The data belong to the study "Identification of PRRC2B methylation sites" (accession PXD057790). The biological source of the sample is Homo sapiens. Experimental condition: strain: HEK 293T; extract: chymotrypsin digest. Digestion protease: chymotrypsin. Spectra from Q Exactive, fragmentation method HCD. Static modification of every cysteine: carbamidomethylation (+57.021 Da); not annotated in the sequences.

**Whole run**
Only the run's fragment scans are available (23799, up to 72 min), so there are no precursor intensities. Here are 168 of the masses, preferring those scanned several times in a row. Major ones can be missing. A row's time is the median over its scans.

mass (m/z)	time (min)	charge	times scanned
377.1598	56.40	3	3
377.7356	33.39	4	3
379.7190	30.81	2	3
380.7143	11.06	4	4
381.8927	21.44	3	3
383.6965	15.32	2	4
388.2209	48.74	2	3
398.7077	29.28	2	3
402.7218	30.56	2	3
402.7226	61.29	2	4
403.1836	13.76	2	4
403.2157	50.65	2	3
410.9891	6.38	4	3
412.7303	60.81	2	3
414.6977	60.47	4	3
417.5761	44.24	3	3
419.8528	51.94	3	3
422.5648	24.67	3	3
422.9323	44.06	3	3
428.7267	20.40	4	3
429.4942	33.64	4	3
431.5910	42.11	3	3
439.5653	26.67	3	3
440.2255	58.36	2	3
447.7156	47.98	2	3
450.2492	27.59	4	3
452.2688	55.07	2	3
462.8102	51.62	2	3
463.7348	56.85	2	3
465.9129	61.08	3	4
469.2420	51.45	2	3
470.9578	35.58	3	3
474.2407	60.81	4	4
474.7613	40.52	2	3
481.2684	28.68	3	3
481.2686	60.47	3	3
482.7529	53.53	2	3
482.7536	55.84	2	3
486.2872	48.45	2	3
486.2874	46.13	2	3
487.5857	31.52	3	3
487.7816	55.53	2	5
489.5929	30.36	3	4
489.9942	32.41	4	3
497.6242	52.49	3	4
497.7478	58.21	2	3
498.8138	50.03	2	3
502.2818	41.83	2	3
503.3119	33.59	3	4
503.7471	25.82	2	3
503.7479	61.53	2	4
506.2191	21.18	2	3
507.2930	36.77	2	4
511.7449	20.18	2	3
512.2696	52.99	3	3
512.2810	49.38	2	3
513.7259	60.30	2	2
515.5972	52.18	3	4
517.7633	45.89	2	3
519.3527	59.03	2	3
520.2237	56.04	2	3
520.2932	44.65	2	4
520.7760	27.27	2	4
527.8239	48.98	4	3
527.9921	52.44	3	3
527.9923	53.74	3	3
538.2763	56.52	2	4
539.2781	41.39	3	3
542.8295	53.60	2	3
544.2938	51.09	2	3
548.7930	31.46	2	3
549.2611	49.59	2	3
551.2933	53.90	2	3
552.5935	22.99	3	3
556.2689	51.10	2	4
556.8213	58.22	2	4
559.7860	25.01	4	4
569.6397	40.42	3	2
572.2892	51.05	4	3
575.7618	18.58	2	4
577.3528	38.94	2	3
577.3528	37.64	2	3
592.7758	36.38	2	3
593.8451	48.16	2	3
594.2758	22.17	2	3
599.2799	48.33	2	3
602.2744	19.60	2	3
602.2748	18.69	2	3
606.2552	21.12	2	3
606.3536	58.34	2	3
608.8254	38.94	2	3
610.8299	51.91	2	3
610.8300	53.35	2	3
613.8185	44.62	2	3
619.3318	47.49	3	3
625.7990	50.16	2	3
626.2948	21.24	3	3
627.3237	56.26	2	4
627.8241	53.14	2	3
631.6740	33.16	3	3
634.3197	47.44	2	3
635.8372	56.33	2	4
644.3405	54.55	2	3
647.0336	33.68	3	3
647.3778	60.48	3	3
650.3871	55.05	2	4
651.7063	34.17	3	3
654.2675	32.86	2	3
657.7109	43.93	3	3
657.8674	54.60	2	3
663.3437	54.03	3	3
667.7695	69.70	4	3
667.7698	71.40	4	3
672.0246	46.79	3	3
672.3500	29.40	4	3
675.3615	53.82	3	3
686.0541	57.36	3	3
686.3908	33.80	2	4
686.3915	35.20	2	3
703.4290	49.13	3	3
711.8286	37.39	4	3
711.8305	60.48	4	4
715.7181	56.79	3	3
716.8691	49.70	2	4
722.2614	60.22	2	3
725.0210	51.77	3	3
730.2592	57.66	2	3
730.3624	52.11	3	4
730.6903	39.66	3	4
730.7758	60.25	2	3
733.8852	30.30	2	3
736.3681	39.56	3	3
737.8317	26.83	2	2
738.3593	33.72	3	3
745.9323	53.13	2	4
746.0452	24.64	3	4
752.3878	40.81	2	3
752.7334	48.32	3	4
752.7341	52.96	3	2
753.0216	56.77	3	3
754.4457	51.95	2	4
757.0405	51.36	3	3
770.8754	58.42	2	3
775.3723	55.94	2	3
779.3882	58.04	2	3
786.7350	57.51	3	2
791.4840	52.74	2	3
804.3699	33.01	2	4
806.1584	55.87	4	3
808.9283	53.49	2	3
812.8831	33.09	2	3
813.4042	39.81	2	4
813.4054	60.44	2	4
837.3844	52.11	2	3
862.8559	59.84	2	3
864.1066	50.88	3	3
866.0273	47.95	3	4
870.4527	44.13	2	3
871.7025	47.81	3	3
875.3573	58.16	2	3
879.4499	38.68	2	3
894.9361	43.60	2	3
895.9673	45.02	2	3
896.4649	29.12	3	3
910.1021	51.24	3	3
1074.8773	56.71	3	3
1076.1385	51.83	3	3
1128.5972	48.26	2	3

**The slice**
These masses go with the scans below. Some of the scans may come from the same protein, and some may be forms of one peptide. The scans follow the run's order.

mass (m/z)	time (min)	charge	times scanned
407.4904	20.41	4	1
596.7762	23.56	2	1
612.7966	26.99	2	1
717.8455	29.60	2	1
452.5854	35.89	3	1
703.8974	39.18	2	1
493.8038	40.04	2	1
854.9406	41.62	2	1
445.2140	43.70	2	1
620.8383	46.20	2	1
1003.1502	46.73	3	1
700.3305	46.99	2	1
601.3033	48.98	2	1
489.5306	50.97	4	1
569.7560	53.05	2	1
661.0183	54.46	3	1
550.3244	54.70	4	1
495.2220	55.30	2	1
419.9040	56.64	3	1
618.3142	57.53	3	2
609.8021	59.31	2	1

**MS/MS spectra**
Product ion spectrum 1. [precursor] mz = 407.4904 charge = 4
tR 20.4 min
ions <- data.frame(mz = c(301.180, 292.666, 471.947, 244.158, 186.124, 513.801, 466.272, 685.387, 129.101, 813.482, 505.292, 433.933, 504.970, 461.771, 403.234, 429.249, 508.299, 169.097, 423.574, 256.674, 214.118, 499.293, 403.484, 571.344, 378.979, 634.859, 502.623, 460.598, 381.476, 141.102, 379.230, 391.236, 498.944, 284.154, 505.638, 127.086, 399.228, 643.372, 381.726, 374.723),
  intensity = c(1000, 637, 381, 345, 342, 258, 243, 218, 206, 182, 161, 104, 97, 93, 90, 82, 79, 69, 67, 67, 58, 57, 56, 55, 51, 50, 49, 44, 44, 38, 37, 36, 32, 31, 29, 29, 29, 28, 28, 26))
Peak labels: none
Likeliest peptide: none found

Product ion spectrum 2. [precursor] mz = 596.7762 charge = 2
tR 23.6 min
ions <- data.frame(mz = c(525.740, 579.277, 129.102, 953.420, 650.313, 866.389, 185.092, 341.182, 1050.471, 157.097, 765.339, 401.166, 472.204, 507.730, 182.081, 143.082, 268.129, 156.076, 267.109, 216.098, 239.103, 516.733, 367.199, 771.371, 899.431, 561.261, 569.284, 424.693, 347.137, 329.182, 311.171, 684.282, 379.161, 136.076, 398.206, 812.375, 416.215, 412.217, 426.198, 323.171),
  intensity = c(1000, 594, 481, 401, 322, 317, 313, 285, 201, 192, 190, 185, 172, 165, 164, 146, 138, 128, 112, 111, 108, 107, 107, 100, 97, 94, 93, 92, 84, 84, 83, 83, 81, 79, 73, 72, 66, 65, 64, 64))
Peak labels:
182.081,y1
239.103,y2
367.199,y3
579.277,y5
650.313,y6
765.339,y7
866.389,y8
953.420,y9
1050.471,y10
525.740,y10^2
561.261,y11^2
143.082,b2
424.693,y8-H2O^2
516.733,y10-H2O^2
157.097,int. PS-CO
185.092,int. PS
341.182,int. PDK
398.206,int. PDKG
401.166,int. PSTD
412.217,int. APDK
472.204,int. PSTDA
136.076,Y immonium
Likeliest peptide: AAPSTDAPDKGY [99%]
Source protein: Exosome complex component RRP43 (EXOSC8, Q96B26)

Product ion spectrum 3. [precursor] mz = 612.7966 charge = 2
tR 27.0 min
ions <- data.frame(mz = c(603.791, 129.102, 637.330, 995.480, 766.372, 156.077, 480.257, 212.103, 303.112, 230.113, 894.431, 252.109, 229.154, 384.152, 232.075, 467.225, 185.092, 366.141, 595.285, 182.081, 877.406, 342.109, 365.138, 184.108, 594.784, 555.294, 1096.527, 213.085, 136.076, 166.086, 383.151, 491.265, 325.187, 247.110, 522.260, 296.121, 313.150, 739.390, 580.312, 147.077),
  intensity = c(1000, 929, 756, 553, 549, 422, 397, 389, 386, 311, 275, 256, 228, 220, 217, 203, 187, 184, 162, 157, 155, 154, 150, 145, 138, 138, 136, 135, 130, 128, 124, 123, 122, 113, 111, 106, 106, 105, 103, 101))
Peak labels:
182.081,y1
467.225,y3
580.312,y4
637.330,y5
766.372,y6
894.431,y7
995.480,y8
1096.527,y9
230.113,b2
522.260,b9^2
877.406,y7-NH3
212.103,b2-H2O
213.085,b2-NH3
313.150,b3-H2O
603.791,prec-H2O^2
136.076,Y immonium
Likeliest peptide: QTTQEGLREY [99%]
Source protein: RNA-binding protein Musashi homolog 1 (MSI1, O43347)

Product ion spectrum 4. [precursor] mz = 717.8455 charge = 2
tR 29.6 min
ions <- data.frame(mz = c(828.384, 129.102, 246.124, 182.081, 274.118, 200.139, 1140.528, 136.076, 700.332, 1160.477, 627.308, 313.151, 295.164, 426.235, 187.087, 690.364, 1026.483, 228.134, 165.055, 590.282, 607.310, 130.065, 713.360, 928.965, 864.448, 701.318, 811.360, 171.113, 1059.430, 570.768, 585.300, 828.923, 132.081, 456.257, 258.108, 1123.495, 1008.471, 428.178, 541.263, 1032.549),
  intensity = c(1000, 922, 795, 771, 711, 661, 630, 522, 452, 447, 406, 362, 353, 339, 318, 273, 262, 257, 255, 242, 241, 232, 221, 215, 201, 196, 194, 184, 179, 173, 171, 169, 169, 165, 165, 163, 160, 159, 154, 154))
Peak labels:
182.081,y1
295.164,y2
607.310,y5
200.139,b2
456.257,b4
585.300,b5
713.360,b6
828.384,b7
1026.483,b9
1140.528,b10
570.768,b10^2
627.308,b11^2
590.282,y5-NH3
811.360,b7-NH3
1008.471,b9-H2O
1123.495,b10-NH3
228.134,int. NL
258.108,int. QE
313.151,int. PTN
426.235,int. PTNL
428.178,int. DPTN
136.076,Y immonium
Likeliest peptide: AKQQEQDPTNLY [99%]
Source protein: RNA-binding motif, single-stranded-interacting protein 1 (RBMS1, P29558) (or a close relative)

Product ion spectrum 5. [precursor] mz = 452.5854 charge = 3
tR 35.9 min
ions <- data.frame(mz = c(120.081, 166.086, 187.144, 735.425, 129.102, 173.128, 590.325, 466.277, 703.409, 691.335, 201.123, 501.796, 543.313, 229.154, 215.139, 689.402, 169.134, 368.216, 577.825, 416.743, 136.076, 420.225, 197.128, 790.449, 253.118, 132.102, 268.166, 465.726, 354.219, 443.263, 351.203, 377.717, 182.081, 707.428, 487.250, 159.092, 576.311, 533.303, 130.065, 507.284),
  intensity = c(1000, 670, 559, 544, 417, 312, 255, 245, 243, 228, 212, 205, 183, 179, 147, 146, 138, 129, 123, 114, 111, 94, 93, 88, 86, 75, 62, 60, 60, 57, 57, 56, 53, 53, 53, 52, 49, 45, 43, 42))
Peak labels:
166.086,y1
253.118,y2
735.425,b6
368.216,b6^2
416.743,b7^2
466.277,b8^2
501.796,b9^2
543.313,b10-H2O^2
707.428,a6
169.134,int. PV-CO
197.128,int. PV
268.166,int. PVA
120.081,F immonium
Likeliest peptide: LNIRTHPVATSF [99%]
Source protein: Exosome complex component RRP43 (EXOSC8, Q96B26)

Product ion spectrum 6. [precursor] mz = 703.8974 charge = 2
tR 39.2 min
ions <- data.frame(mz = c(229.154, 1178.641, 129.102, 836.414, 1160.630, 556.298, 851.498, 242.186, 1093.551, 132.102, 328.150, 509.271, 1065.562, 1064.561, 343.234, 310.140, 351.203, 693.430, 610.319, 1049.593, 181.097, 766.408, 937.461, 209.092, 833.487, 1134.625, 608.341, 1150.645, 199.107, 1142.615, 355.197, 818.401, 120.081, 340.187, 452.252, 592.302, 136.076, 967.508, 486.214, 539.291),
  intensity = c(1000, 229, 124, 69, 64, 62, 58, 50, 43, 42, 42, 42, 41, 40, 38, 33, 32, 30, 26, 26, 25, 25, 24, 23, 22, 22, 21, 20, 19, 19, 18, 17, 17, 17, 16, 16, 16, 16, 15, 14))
Peak labels:
132.102,y1
229.154,y2
556.298,y5
967.508,y10
1064.561,y11
242.186,b2
343.234,b3
693.430,b7
851.498,b9
1049.593,b11
1178.641,b12
340.187,y3-H2O
833.487,b9-H2O
1160.630,b12-H2O
1150.645,a12
181.097,int. TP-H2O
199.107,int. TP
310.140,int. PTE-H2O
328.150,int. PTE
351.203,int. PPGV
355.197,int. VSAP
509.271,int. PPGVSA
1065.562,y11 M+1
Likeliest peptide: IKTPPGVSAPTEPL [99%]
Source protein: RNA-binding motif, single-stranded-interacting protein 1 (RBMS1, P29558)

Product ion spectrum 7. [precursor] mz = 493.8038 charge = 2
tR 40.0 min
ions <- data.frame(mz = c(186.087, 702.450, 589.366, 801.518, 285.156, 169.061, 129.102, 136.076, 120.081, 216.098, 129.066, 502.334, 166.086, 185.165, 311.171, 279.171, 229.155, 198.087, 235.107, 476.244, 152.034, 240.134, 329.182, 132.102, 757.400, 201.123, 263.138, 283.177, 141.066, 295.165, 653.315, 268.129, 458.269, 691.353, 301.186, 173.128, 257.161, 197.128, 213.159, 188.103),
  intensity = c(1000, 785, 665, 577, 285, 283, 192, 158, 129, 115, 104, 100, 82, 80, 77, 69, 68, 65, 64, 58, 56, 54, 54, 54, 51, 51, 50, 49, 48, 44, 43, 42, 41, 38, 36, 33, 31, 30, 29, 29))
Peak labels:
132.102,y1
502.334,y4
589.366,y5
702.450,y6
801.518,y7
186.087,b2
285.156,b3
169.061,b2-NH3
268.129,b3-NH3
257.161,a3
173.128,int. IS-CO
185.165,int. VI-CO
201.123,int. IS
213.159,int. VI
458.269,int. ISTR
Likeliest peptide: GQVISTRIL [99%]
Source protein: RNA-binding motif, single-stranded-interacting protein 1 (RBMS1, P29558) (or a close relative)

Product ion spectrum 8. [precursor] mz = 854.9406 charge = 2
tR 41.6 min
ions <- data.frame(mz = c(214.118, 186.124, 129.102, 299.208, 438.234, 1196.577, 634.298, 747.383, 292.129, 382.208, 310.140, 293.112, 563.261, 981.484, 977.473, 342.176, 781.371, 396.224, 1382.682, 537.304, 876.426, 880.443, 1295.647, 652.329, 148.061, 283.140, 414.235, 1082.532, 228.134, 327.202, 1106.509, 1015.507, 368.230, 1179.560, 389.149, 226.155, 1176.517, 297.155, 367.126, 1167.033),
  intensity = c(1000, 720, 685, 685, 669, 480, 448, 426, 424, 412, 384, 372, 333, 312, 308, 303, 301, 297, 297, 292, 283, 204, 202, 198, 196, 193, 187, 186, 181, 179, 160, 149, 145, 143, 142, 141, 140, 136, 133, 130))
Peak labels:
310.140,y2
438.234,y3
537.304,y4
652.329,y5
781.371,y6
880.443,y7
981.484,y8
1082.532,y9
1196.577,y10
1295.647,y11
1382.682,y12
214.118,b3
327.202,b4
414.235,b5
292.129,y2-H2O
293.112,y2-NH3
1179.560,y10-NH3
396.224,b5-H2O
129.102,a2
186.124,a3
299.208,a4
228.134,int. GGL
Likeliest peptide: VGGLSVNTTVEDVKQY [99%]
Source protein: RNA-binding protein Musashi homolog 1 (MSI1, O43347)

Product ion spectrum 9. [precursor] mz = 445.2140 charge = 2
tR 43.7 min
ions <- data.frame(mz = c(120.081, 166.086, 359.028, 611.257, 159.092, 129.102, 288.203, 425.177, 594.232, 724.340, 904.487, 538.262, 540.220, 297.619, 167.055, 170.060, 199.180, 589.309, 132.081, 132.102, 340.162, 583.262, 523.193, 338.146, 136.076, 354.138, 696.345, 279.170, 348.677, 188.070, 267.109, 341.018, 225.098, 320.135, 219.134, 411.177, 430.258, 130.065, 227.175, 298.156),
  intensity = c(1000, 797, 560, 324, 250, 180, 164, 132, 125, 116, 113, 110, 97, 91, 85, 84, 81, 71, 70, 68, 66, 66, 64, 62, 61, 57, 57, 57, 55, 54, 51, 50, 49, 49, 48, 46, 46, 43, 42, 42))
Peak labels:
166.086,y1
279.170,y2
411.177,b3
540.220,b4
611.257,b5
724.340,b6
583.262,a5
696.345,a6
225.098,int. SH
267.109,int. HE
320.135,int. HEA-H2O
338.146,int. HEA
354.138,int. SHE
425.177,int. SHEA
120.081,F immonium
159.092,W immonium
Likeliest peptide: WSHEALF [80%]; alternatively other [20%]
Source protein: Galectin-3-binding protein (LGALS3BP, Q08380), if the peptide is right

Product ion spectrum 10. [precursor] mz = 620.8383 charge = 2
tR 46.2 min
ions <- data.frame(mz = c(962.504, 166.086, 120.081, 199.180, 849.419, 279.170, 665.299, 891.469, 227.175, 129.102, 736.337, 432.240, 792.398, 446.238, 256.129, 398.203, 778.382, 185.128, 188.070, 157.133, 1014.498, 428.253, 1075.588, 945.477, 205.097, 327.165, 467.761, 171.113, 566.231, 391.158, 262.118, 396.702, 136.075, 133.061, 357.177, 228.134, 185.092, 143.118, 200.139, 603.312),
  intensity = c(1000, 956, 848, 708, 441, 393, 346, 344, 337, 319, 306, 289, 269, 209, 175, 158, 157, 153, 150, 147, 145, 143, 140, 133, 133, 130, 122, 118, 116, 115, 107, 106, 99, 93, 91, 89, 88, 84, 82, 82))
Peak labels:
166.086,y1
279.170,y2
1014.498,y9
227.175,b2
792.398,b7
396.702,b7^2
891.469,b8
446.238,b8^2
962.504,b9
1075.588,b10
945.477,b9-NH3
199.180,a2
143.118,int. VA-CO
157.133,int. LA-CO
171.113,int. VA
185.128,int. LA
120.081,F immonium
Likeliest peptide: ILANEHNVALF [99%]
Source protein: Importin-5 (IPO5, O00410)

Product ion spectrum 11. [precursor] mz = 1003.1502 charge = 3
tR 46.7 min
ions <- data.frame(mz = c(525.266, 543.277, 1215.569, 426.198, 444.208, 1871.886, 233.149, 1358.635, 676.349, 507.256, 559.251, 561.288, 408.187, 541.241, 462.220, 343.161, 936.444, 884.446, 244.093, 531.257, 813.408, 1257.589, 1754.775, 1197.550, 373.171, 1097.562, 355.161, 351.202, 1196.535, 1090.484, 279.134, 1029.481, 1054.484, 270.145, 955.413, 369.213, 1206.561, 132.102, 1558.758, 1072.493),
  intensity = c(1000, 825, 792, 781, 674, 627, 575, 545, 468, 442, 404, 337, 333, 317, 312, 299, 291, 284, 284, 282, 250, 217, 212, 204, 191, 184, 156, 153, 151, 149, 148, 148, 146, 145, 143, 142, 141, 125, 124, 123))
Peak labels:
132.102,y1
462.220,b5
561.288,b6
1206.561,b12
1871.886,y18-NH3
936.444,y18-NH3^2
1029.481,y19-NH3^2
1215.569,y23-NH3^2
244.093,b3-H2O
343.161,b4-H2O
444.208,b5-H2O
543.277,b6-H2O
270.145,int. PAT
373.171,int. PSST
559.251,int. PSSTW
Likeliest peptide: SSSVTVPSSTWSSQTVTCSVAHPATKSN(+0.98)L [45%]; alternatively SSSVTVPSSTWSSQ(+0.98)TVTCSVAHPATKSNL [10%]; alternatively other [45%]

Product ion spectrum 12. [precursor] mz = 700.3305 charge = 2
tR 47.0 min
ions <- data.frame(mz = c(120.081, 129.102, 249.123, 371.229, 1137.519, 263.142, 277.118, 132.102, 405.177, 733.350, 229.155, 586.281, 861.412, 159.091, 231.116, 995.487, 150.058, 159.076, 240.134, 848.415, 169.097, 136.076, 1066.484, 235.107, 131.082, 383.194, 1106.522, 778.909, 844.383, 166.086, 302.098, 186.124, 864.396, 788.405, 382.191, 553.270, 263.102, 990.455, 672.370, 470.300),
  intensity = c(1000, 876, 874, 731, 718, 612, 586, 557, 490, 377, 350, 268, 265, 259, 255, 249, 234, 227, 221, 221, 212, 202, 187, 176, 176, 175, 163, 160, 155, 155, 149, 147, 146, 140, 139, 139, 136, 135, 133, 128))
Peak labels:
132.102,y1
263.142,y2
848.415,y8
995.487,y9
277.118,b2
405.177,b3
1066.484,b9
1137.519,b10
1106.522,y10-NH3
553.270,y10-H2O^2
249.123,a2
186.124,int. GK
302.098,int. DDA
120.081,F immonium
Likeliest peptide: FEQFGKVDDAML [99%]
Source protein: RNA-binding protein Musashi homolog 1 (MSI1, O43347)

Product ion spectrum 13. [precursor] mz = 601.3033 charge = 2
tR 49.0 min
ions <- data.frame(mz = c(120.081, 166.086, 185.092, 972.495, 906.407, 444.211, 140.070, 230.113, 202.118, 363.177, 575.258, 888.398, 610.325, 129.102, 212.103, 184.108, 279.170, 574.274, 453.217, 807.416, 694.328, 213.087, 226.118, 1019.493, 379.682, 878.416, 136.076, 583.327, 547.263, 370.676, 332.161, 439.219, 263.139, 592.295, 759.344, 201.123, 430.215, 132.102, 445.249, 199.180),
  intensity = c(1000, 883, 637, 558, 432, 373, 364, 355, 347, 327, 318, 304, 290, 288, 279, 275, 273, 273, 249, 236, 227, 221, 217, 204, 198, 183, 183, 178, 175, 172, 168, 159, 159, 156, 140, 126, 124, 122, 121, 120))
Peak labels:
166.086,y1
279.170,y2
610.325,y5
972.495,y8
230.113,b2
212.103,b2-H2O
213.087,b2-NH3
574.274,b5-H2O
575.258,b5-NH3
759.344,b7-NH3
379.682,b7-H2O^2
906.407,b8-NH3
453.217,b8-H2O^2
1019.493,b9-NH3
202.118,a2
185.092,int. PS
226.118,int. PQ
332.161,int. PSF
363.177,int. PQH
547.263,int. PQHPS
694.328,int. PQHPSF
120.081,F immonium
Likeliest peptide: QTPQHPSFLF [90%]
Source protein: Galectin-3-binding protein (LGALS3BP, Q08380)

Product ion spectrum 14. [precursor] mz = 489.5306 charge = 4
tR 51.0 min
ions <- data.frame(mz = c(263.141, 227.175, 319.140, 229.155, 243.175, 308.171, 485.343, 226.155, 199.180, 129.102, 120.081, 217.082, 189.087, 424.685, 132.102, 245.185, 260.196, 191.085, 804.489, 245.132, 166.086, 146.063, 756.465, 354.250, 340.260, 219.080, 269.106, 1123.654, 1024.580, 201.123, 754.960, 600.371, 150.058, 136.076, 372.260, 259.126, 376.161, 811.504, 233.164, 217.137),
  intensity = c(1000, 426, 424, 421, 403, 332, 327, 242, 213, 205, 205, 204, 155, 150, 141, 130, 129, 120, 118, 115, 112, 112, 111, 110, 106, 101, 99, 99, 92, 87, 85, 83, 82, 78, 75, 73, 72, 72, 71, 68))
Peak labels:
132.102,y1
260.196,y2
485.343,y4
243.175,y4^2
600.371,y5
756.465,y7
754.960,y13^2
804.489,y14^2
219.080,b2
191.085,a2
354.250,int. PKK
Likeliest peptide: MSEVIRILQEGVDPKKL [99%]
Source protein: Trifunctional enzyme subunit alpha, mitochondrial (HADHA, P40939)

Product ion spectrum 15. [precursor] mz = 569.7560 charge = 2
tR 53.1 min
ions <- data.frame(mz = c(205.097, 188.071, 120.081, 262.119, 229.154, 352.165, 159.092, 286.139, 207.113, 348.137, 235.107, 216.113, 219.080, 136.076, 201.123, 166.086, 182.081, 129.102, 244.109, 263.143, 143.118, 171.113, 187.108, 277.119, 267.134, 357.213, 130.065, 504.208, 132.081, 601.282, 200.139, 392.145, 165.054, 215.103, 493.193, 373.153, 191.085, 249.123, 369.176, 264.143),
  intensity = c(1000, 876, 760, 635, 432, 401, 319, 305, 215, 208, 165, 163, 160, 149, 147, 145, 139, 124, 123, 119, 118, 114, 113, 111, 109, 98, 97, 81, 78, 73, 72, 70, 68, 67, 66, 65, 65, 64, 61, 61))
Peak labels:
205.097,y1
262.119,y2
171.113,b2
286.139,b3
601.282,b6
244.109,y2-H2O
373.153,y3-H2O
143.118,a2
187.108,int. DV-CO
201.123,int. VT
215.103,int. DV
249.123,int. FE-CO
277.119,int. FE
392.145,int. DFE
493.193,int. TDFE
120.081,F immonium
159.092,W immonium
Likeliest peptide: VADVTDFEGW [99%]
Source protein: Galectin-3-binding protein (LGALS3BP, Q08380)

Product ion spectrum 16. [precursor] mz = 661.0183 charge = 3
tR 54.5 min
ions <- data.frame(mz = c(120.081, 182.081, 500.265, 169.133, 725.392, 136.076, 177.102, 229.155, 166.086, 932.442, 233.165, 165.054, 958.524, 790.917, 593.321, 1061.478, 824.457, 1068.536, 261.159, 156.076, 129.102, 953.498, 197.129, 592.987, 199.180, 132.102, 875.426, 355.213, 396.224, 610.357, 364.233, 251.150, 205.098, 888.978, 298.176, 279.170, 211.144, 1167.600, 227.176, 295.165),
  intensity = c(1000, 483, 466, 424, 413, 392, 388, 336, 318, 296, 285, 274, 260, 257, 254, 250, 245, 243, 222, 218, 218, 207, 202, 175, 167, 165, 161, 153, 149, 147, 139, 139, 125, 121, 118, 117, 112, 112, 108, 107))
Peak labels:
156.076,y1
355.213,y3
725.392,y7
824.457,y8
953.498,y9
1068.536,y10
1167.600,y11
790.917,y16^2
888.978,y18^2
592.987,y18^3
205.098,b2
177.102,a2
396.224,int. PVGAA
120.081,F immonium
593.321,y18^3 M+1
Likeliest peptide: GFPVGAATLVDEVGVDVAKH [90%]
Source protein: Trifunctional enzyme subunit alpha, mitochondrial (HADHA, P40939)

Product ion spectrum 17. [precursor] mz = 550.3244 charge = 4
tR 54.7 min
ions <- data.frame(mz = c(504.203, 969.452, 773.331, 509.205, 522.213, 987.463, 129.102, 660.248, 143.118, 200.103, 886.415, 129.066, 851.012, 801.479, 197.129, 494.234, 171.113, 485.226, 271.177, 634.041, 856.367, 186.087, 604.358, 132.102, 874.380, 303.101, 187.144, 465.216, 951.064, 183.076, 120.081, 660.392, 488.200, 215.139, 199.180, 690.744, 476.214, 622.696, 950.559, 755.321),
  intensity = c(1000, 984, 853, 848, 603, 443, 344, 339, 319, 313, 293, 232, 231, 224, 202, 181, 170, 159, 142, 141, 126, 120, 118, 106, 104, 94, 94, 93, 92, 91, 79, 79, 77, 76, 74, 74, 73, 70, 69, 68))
Peak labels:
132.102,y1
660.392,y6
801.479,y15^2
851.012,y16^2
950.559,y18^2
634.041,y18^3
690.744,y20^3
129.066,b2
186.087,b3
215.139,y2-H2O
951.064,y18^2 M+1
Likeliest peptide: GAGIAQVSVDKGLKTILKDATL [90%]
Source protein: Trifunctional enzyme subunit alpha, mitochondrial (HADHA, P40939)

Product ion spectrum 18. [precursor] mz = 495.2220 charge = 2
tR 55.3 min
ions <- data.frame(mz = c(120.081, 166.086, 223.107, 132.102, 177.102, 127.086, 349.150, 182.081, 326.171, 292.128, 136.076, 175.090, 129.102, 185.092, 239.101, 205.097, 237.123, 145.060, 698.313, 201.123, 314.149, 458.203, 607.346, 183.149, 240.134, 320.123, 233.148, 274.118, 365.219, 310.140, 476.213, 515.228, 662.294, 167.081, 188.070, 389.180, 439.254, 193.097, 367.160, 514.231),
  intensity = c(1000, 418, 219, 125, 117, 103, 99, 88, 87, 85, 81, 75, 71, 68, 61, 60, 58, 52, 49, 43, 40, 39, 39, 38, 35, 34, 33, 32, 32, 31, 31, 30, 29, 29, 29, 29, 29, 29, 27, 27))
Peak labels:
166.086,y1
223.107,y2
310.140,y3
367.160,y4
514.231,y5
698.313,y7
145.060,b2
292.128,b3
389.180,b4
476.213,b5
205.097,y2-H2O
349.150,y4-H2O
274.118,b3-H2O
458.203,b5-H2O
662.294,b7-H2O
167.081,int. PS-H2O
185.092,int. PS
120.081,F immonium
Likeliest peptide: SGFPSFGSGF [99%]
Source protein: DnaJ homolog subfamily B member 6 (DNAJB6, O75190)

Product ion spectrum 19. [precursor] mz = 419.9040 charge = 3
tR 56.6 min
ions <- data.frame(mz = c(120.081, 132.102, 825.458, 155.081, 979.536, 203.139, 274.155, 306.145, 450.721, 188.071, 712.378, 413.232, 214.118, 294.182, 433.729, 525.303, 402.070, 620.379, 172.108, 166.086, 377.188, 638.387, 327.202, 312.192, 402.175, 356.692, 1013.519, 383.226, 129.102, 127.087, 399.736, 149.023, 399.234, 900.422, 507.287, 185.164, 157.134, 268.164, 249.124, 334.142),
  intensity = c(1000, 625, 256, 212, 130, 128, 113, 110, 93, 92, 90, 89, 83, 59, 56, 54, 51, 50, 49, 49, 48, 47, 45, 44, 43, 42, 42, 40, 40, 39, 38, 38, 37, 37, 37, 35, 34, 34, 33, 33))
Peak labels:
132.102,y1
413.232,b3
712.378,b6
356.692,b6^2
825.458,b7
979.536,b9
127.087,int. PG-CO
155.081,int. PG
268.164,int. LPG
334.142,int. FAD
120.081,F immonium
Likeliest peptide: KHFADLLPGFL [99%]
Source protein: Importin-5 (IPO5, O00410)

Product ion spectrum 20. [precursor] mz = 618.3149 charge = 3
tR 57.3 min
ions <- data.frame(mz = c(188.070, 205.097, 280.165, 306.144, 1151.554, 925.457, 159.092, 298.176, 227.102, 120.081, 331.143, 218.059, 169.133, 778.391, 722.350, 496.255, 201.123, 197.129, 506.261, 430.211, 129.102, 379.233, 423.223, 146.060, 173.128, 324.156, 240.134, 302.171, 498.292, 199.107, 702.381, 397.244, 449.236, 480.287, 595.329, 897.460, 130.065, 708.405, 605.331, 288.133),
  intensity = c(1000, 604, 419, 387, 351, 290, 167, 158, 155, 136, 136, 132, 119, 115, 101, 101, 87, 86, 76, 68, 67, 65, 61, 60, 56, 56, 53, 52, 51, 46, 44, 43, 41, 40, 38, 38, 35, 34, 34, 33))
Peak labels:
205.097,y1
306.144,y2
506.261,y4
605.331,y5
702.381,y6
218.059,b2
331.143,b3
430.211,b4
778.391,b7
925.457,b8
1151.554,b10
288.133,y2-H2O
897.460,a8
169.133,int. PV-CO
173.128,int. VT-CO
197.129,int. PV
199.107,int. PE-CO
201.123,int. VT
227.102,int. PE
280.165,int. PVT-H2O
298.176,int. PVT
302.171,int. TVT
324.156,int. PEP
397.244,int. PVTV
423.223,int. PEPV
496.255,int. KGYF
498.292,int. PVTVT
120.081,F immonium
159.092,W immonium
Likeliest peptide: GCLVKGYFPEPVTVTW [99%]

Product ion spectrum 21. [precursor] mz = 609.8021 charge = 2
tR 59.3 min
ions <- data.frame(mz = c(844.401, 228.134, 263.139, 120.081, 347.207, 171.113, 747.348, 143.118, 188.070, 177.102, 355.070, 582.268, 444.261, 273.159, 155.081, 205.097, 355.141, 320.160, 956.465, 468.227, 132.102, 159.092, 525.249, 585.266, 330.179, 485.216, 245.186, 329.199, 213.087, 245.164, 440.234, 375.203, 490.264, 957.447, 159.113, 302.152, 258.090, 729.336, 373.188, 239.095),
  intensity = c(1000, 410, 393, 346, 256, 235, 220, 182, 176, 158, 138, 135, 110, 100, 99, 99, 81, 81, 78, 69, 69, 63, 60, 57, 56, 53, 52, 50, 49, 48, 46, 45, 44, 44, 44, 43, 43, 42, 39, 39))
Peak labels:
263.139,y2
320.160,y3
490.264,y5
747.348,y7
844.401,y8
171.113,b2
228.134,b3
375.203,b4
729.336,b7
956.465,b10
143.118,a2
347.207,a4
155.081,int. GP
177.102,int. GF-CO
205.097,int. GF
258.090,int. PC
355.141,int. PPC
468.227,int. PPCL
485.216,int. PCLGG
525.249,int. PPCLG
582.268,int. PPCLGG
120.081,F immonium
Likeliest peptide: GLGFPPCLGGPF [99%]
Source protein: Trifunctional enzyme subunit alpha, mitochondrial (HADHA, P40939)

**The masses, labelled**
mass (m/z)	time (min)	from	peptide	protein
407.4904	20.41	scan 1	not assigned	-
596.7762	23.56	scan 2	AAPSTDAPDKGY	EXOSC8
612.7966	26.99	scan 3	QTTQEGLREY	MSI1
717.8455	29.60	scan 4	AKQQEQDPTNLY	RBMS1 (or a close relative)
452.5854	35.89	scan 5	LNIRTHPVATSF	EXOSC8
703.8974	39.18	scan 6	IKTPPGVSAPTEPL	RBMS1
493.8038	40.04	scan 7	GQVISTRIL	RBMS1 (or a close relative)
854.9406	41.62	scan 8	VGGLSVNTTVEDVKQY	MSI1
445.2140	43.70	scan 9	WSHEALF (uncertain)	LGALS3BP, if the peptide is right
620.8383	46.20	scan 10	ILANEHNVALF	IPO5
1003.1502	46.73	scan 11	SSSVTVPSSTWSSQTVTCSVAHPATKSN(+0.98)L (only a guess)	-
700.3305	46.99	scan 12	FEQFGKVDDAML	MSI1
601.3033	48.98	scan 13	QTPQHPSFLF	LGALS3BP
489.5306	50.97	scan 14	MSEVIRILQEGVDPKKL	HADHA
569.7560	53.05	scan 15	VADVTDFEGW	LGALS3BP
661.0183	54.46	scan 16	GFPVGAATLVDEVGVDVAKH	HADHA
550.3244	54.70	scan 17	GAGIAQVSVDKGLKTILKDATL	HADHA
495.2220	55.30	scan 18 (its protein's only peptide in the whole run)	SGFPSFGSGF	DNAJB6 (rests on one peptide)
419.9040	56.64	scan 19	KHFADLLPGFL	IPO5
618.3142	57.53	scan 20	GCLVKGYFPEPVTVTW	-
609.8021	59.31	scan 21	GLGFPPCLGGPF	HADHA

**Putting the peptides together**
- Scans 2 and 5: 2 peptides of Exosome complex component RRP43 (EXOSC8, Q96B26). These scans cover residues 67-78 and 187-198 of its 276 residues.
- Scans 3, 8 and 12: 3 peptides of RNA-binding protein Musashi homolog 1 (MSI1, O43347). These scans cover residues 30-39 and 113-140 of its 362 residues.
- Scans 4, 6 and 7: 3 peptides of RNA-binding motif, single-stranded-interacting protein 1 (RBMS1, P29558). These scans cover residues 133-144, 165-173 and 206-219 of its 406 residues. 2 of the peptides could also come from a close relative.
- Scans 10 and 19: 2 peptides of Importin-5 (IPO5, O00410). These scans cover residues 201-222 of its 1097 residues.
- Scans 13 and 15: 2 peptides of Galectin-3-binding protein (LGALS3BP, Q08380). These scans cover residues 462-471 and 531-540 of its 585 residues. Scan 9 may belong here too.
- Scans 14, 16, 17 and 21: 4 peptides of Trifunctional enzyme subunit alpha, mitochondrial (HADHA, P40939). These scans cover residues 373-394, 555-571, 579-598 and 707-718 of its 763 residues.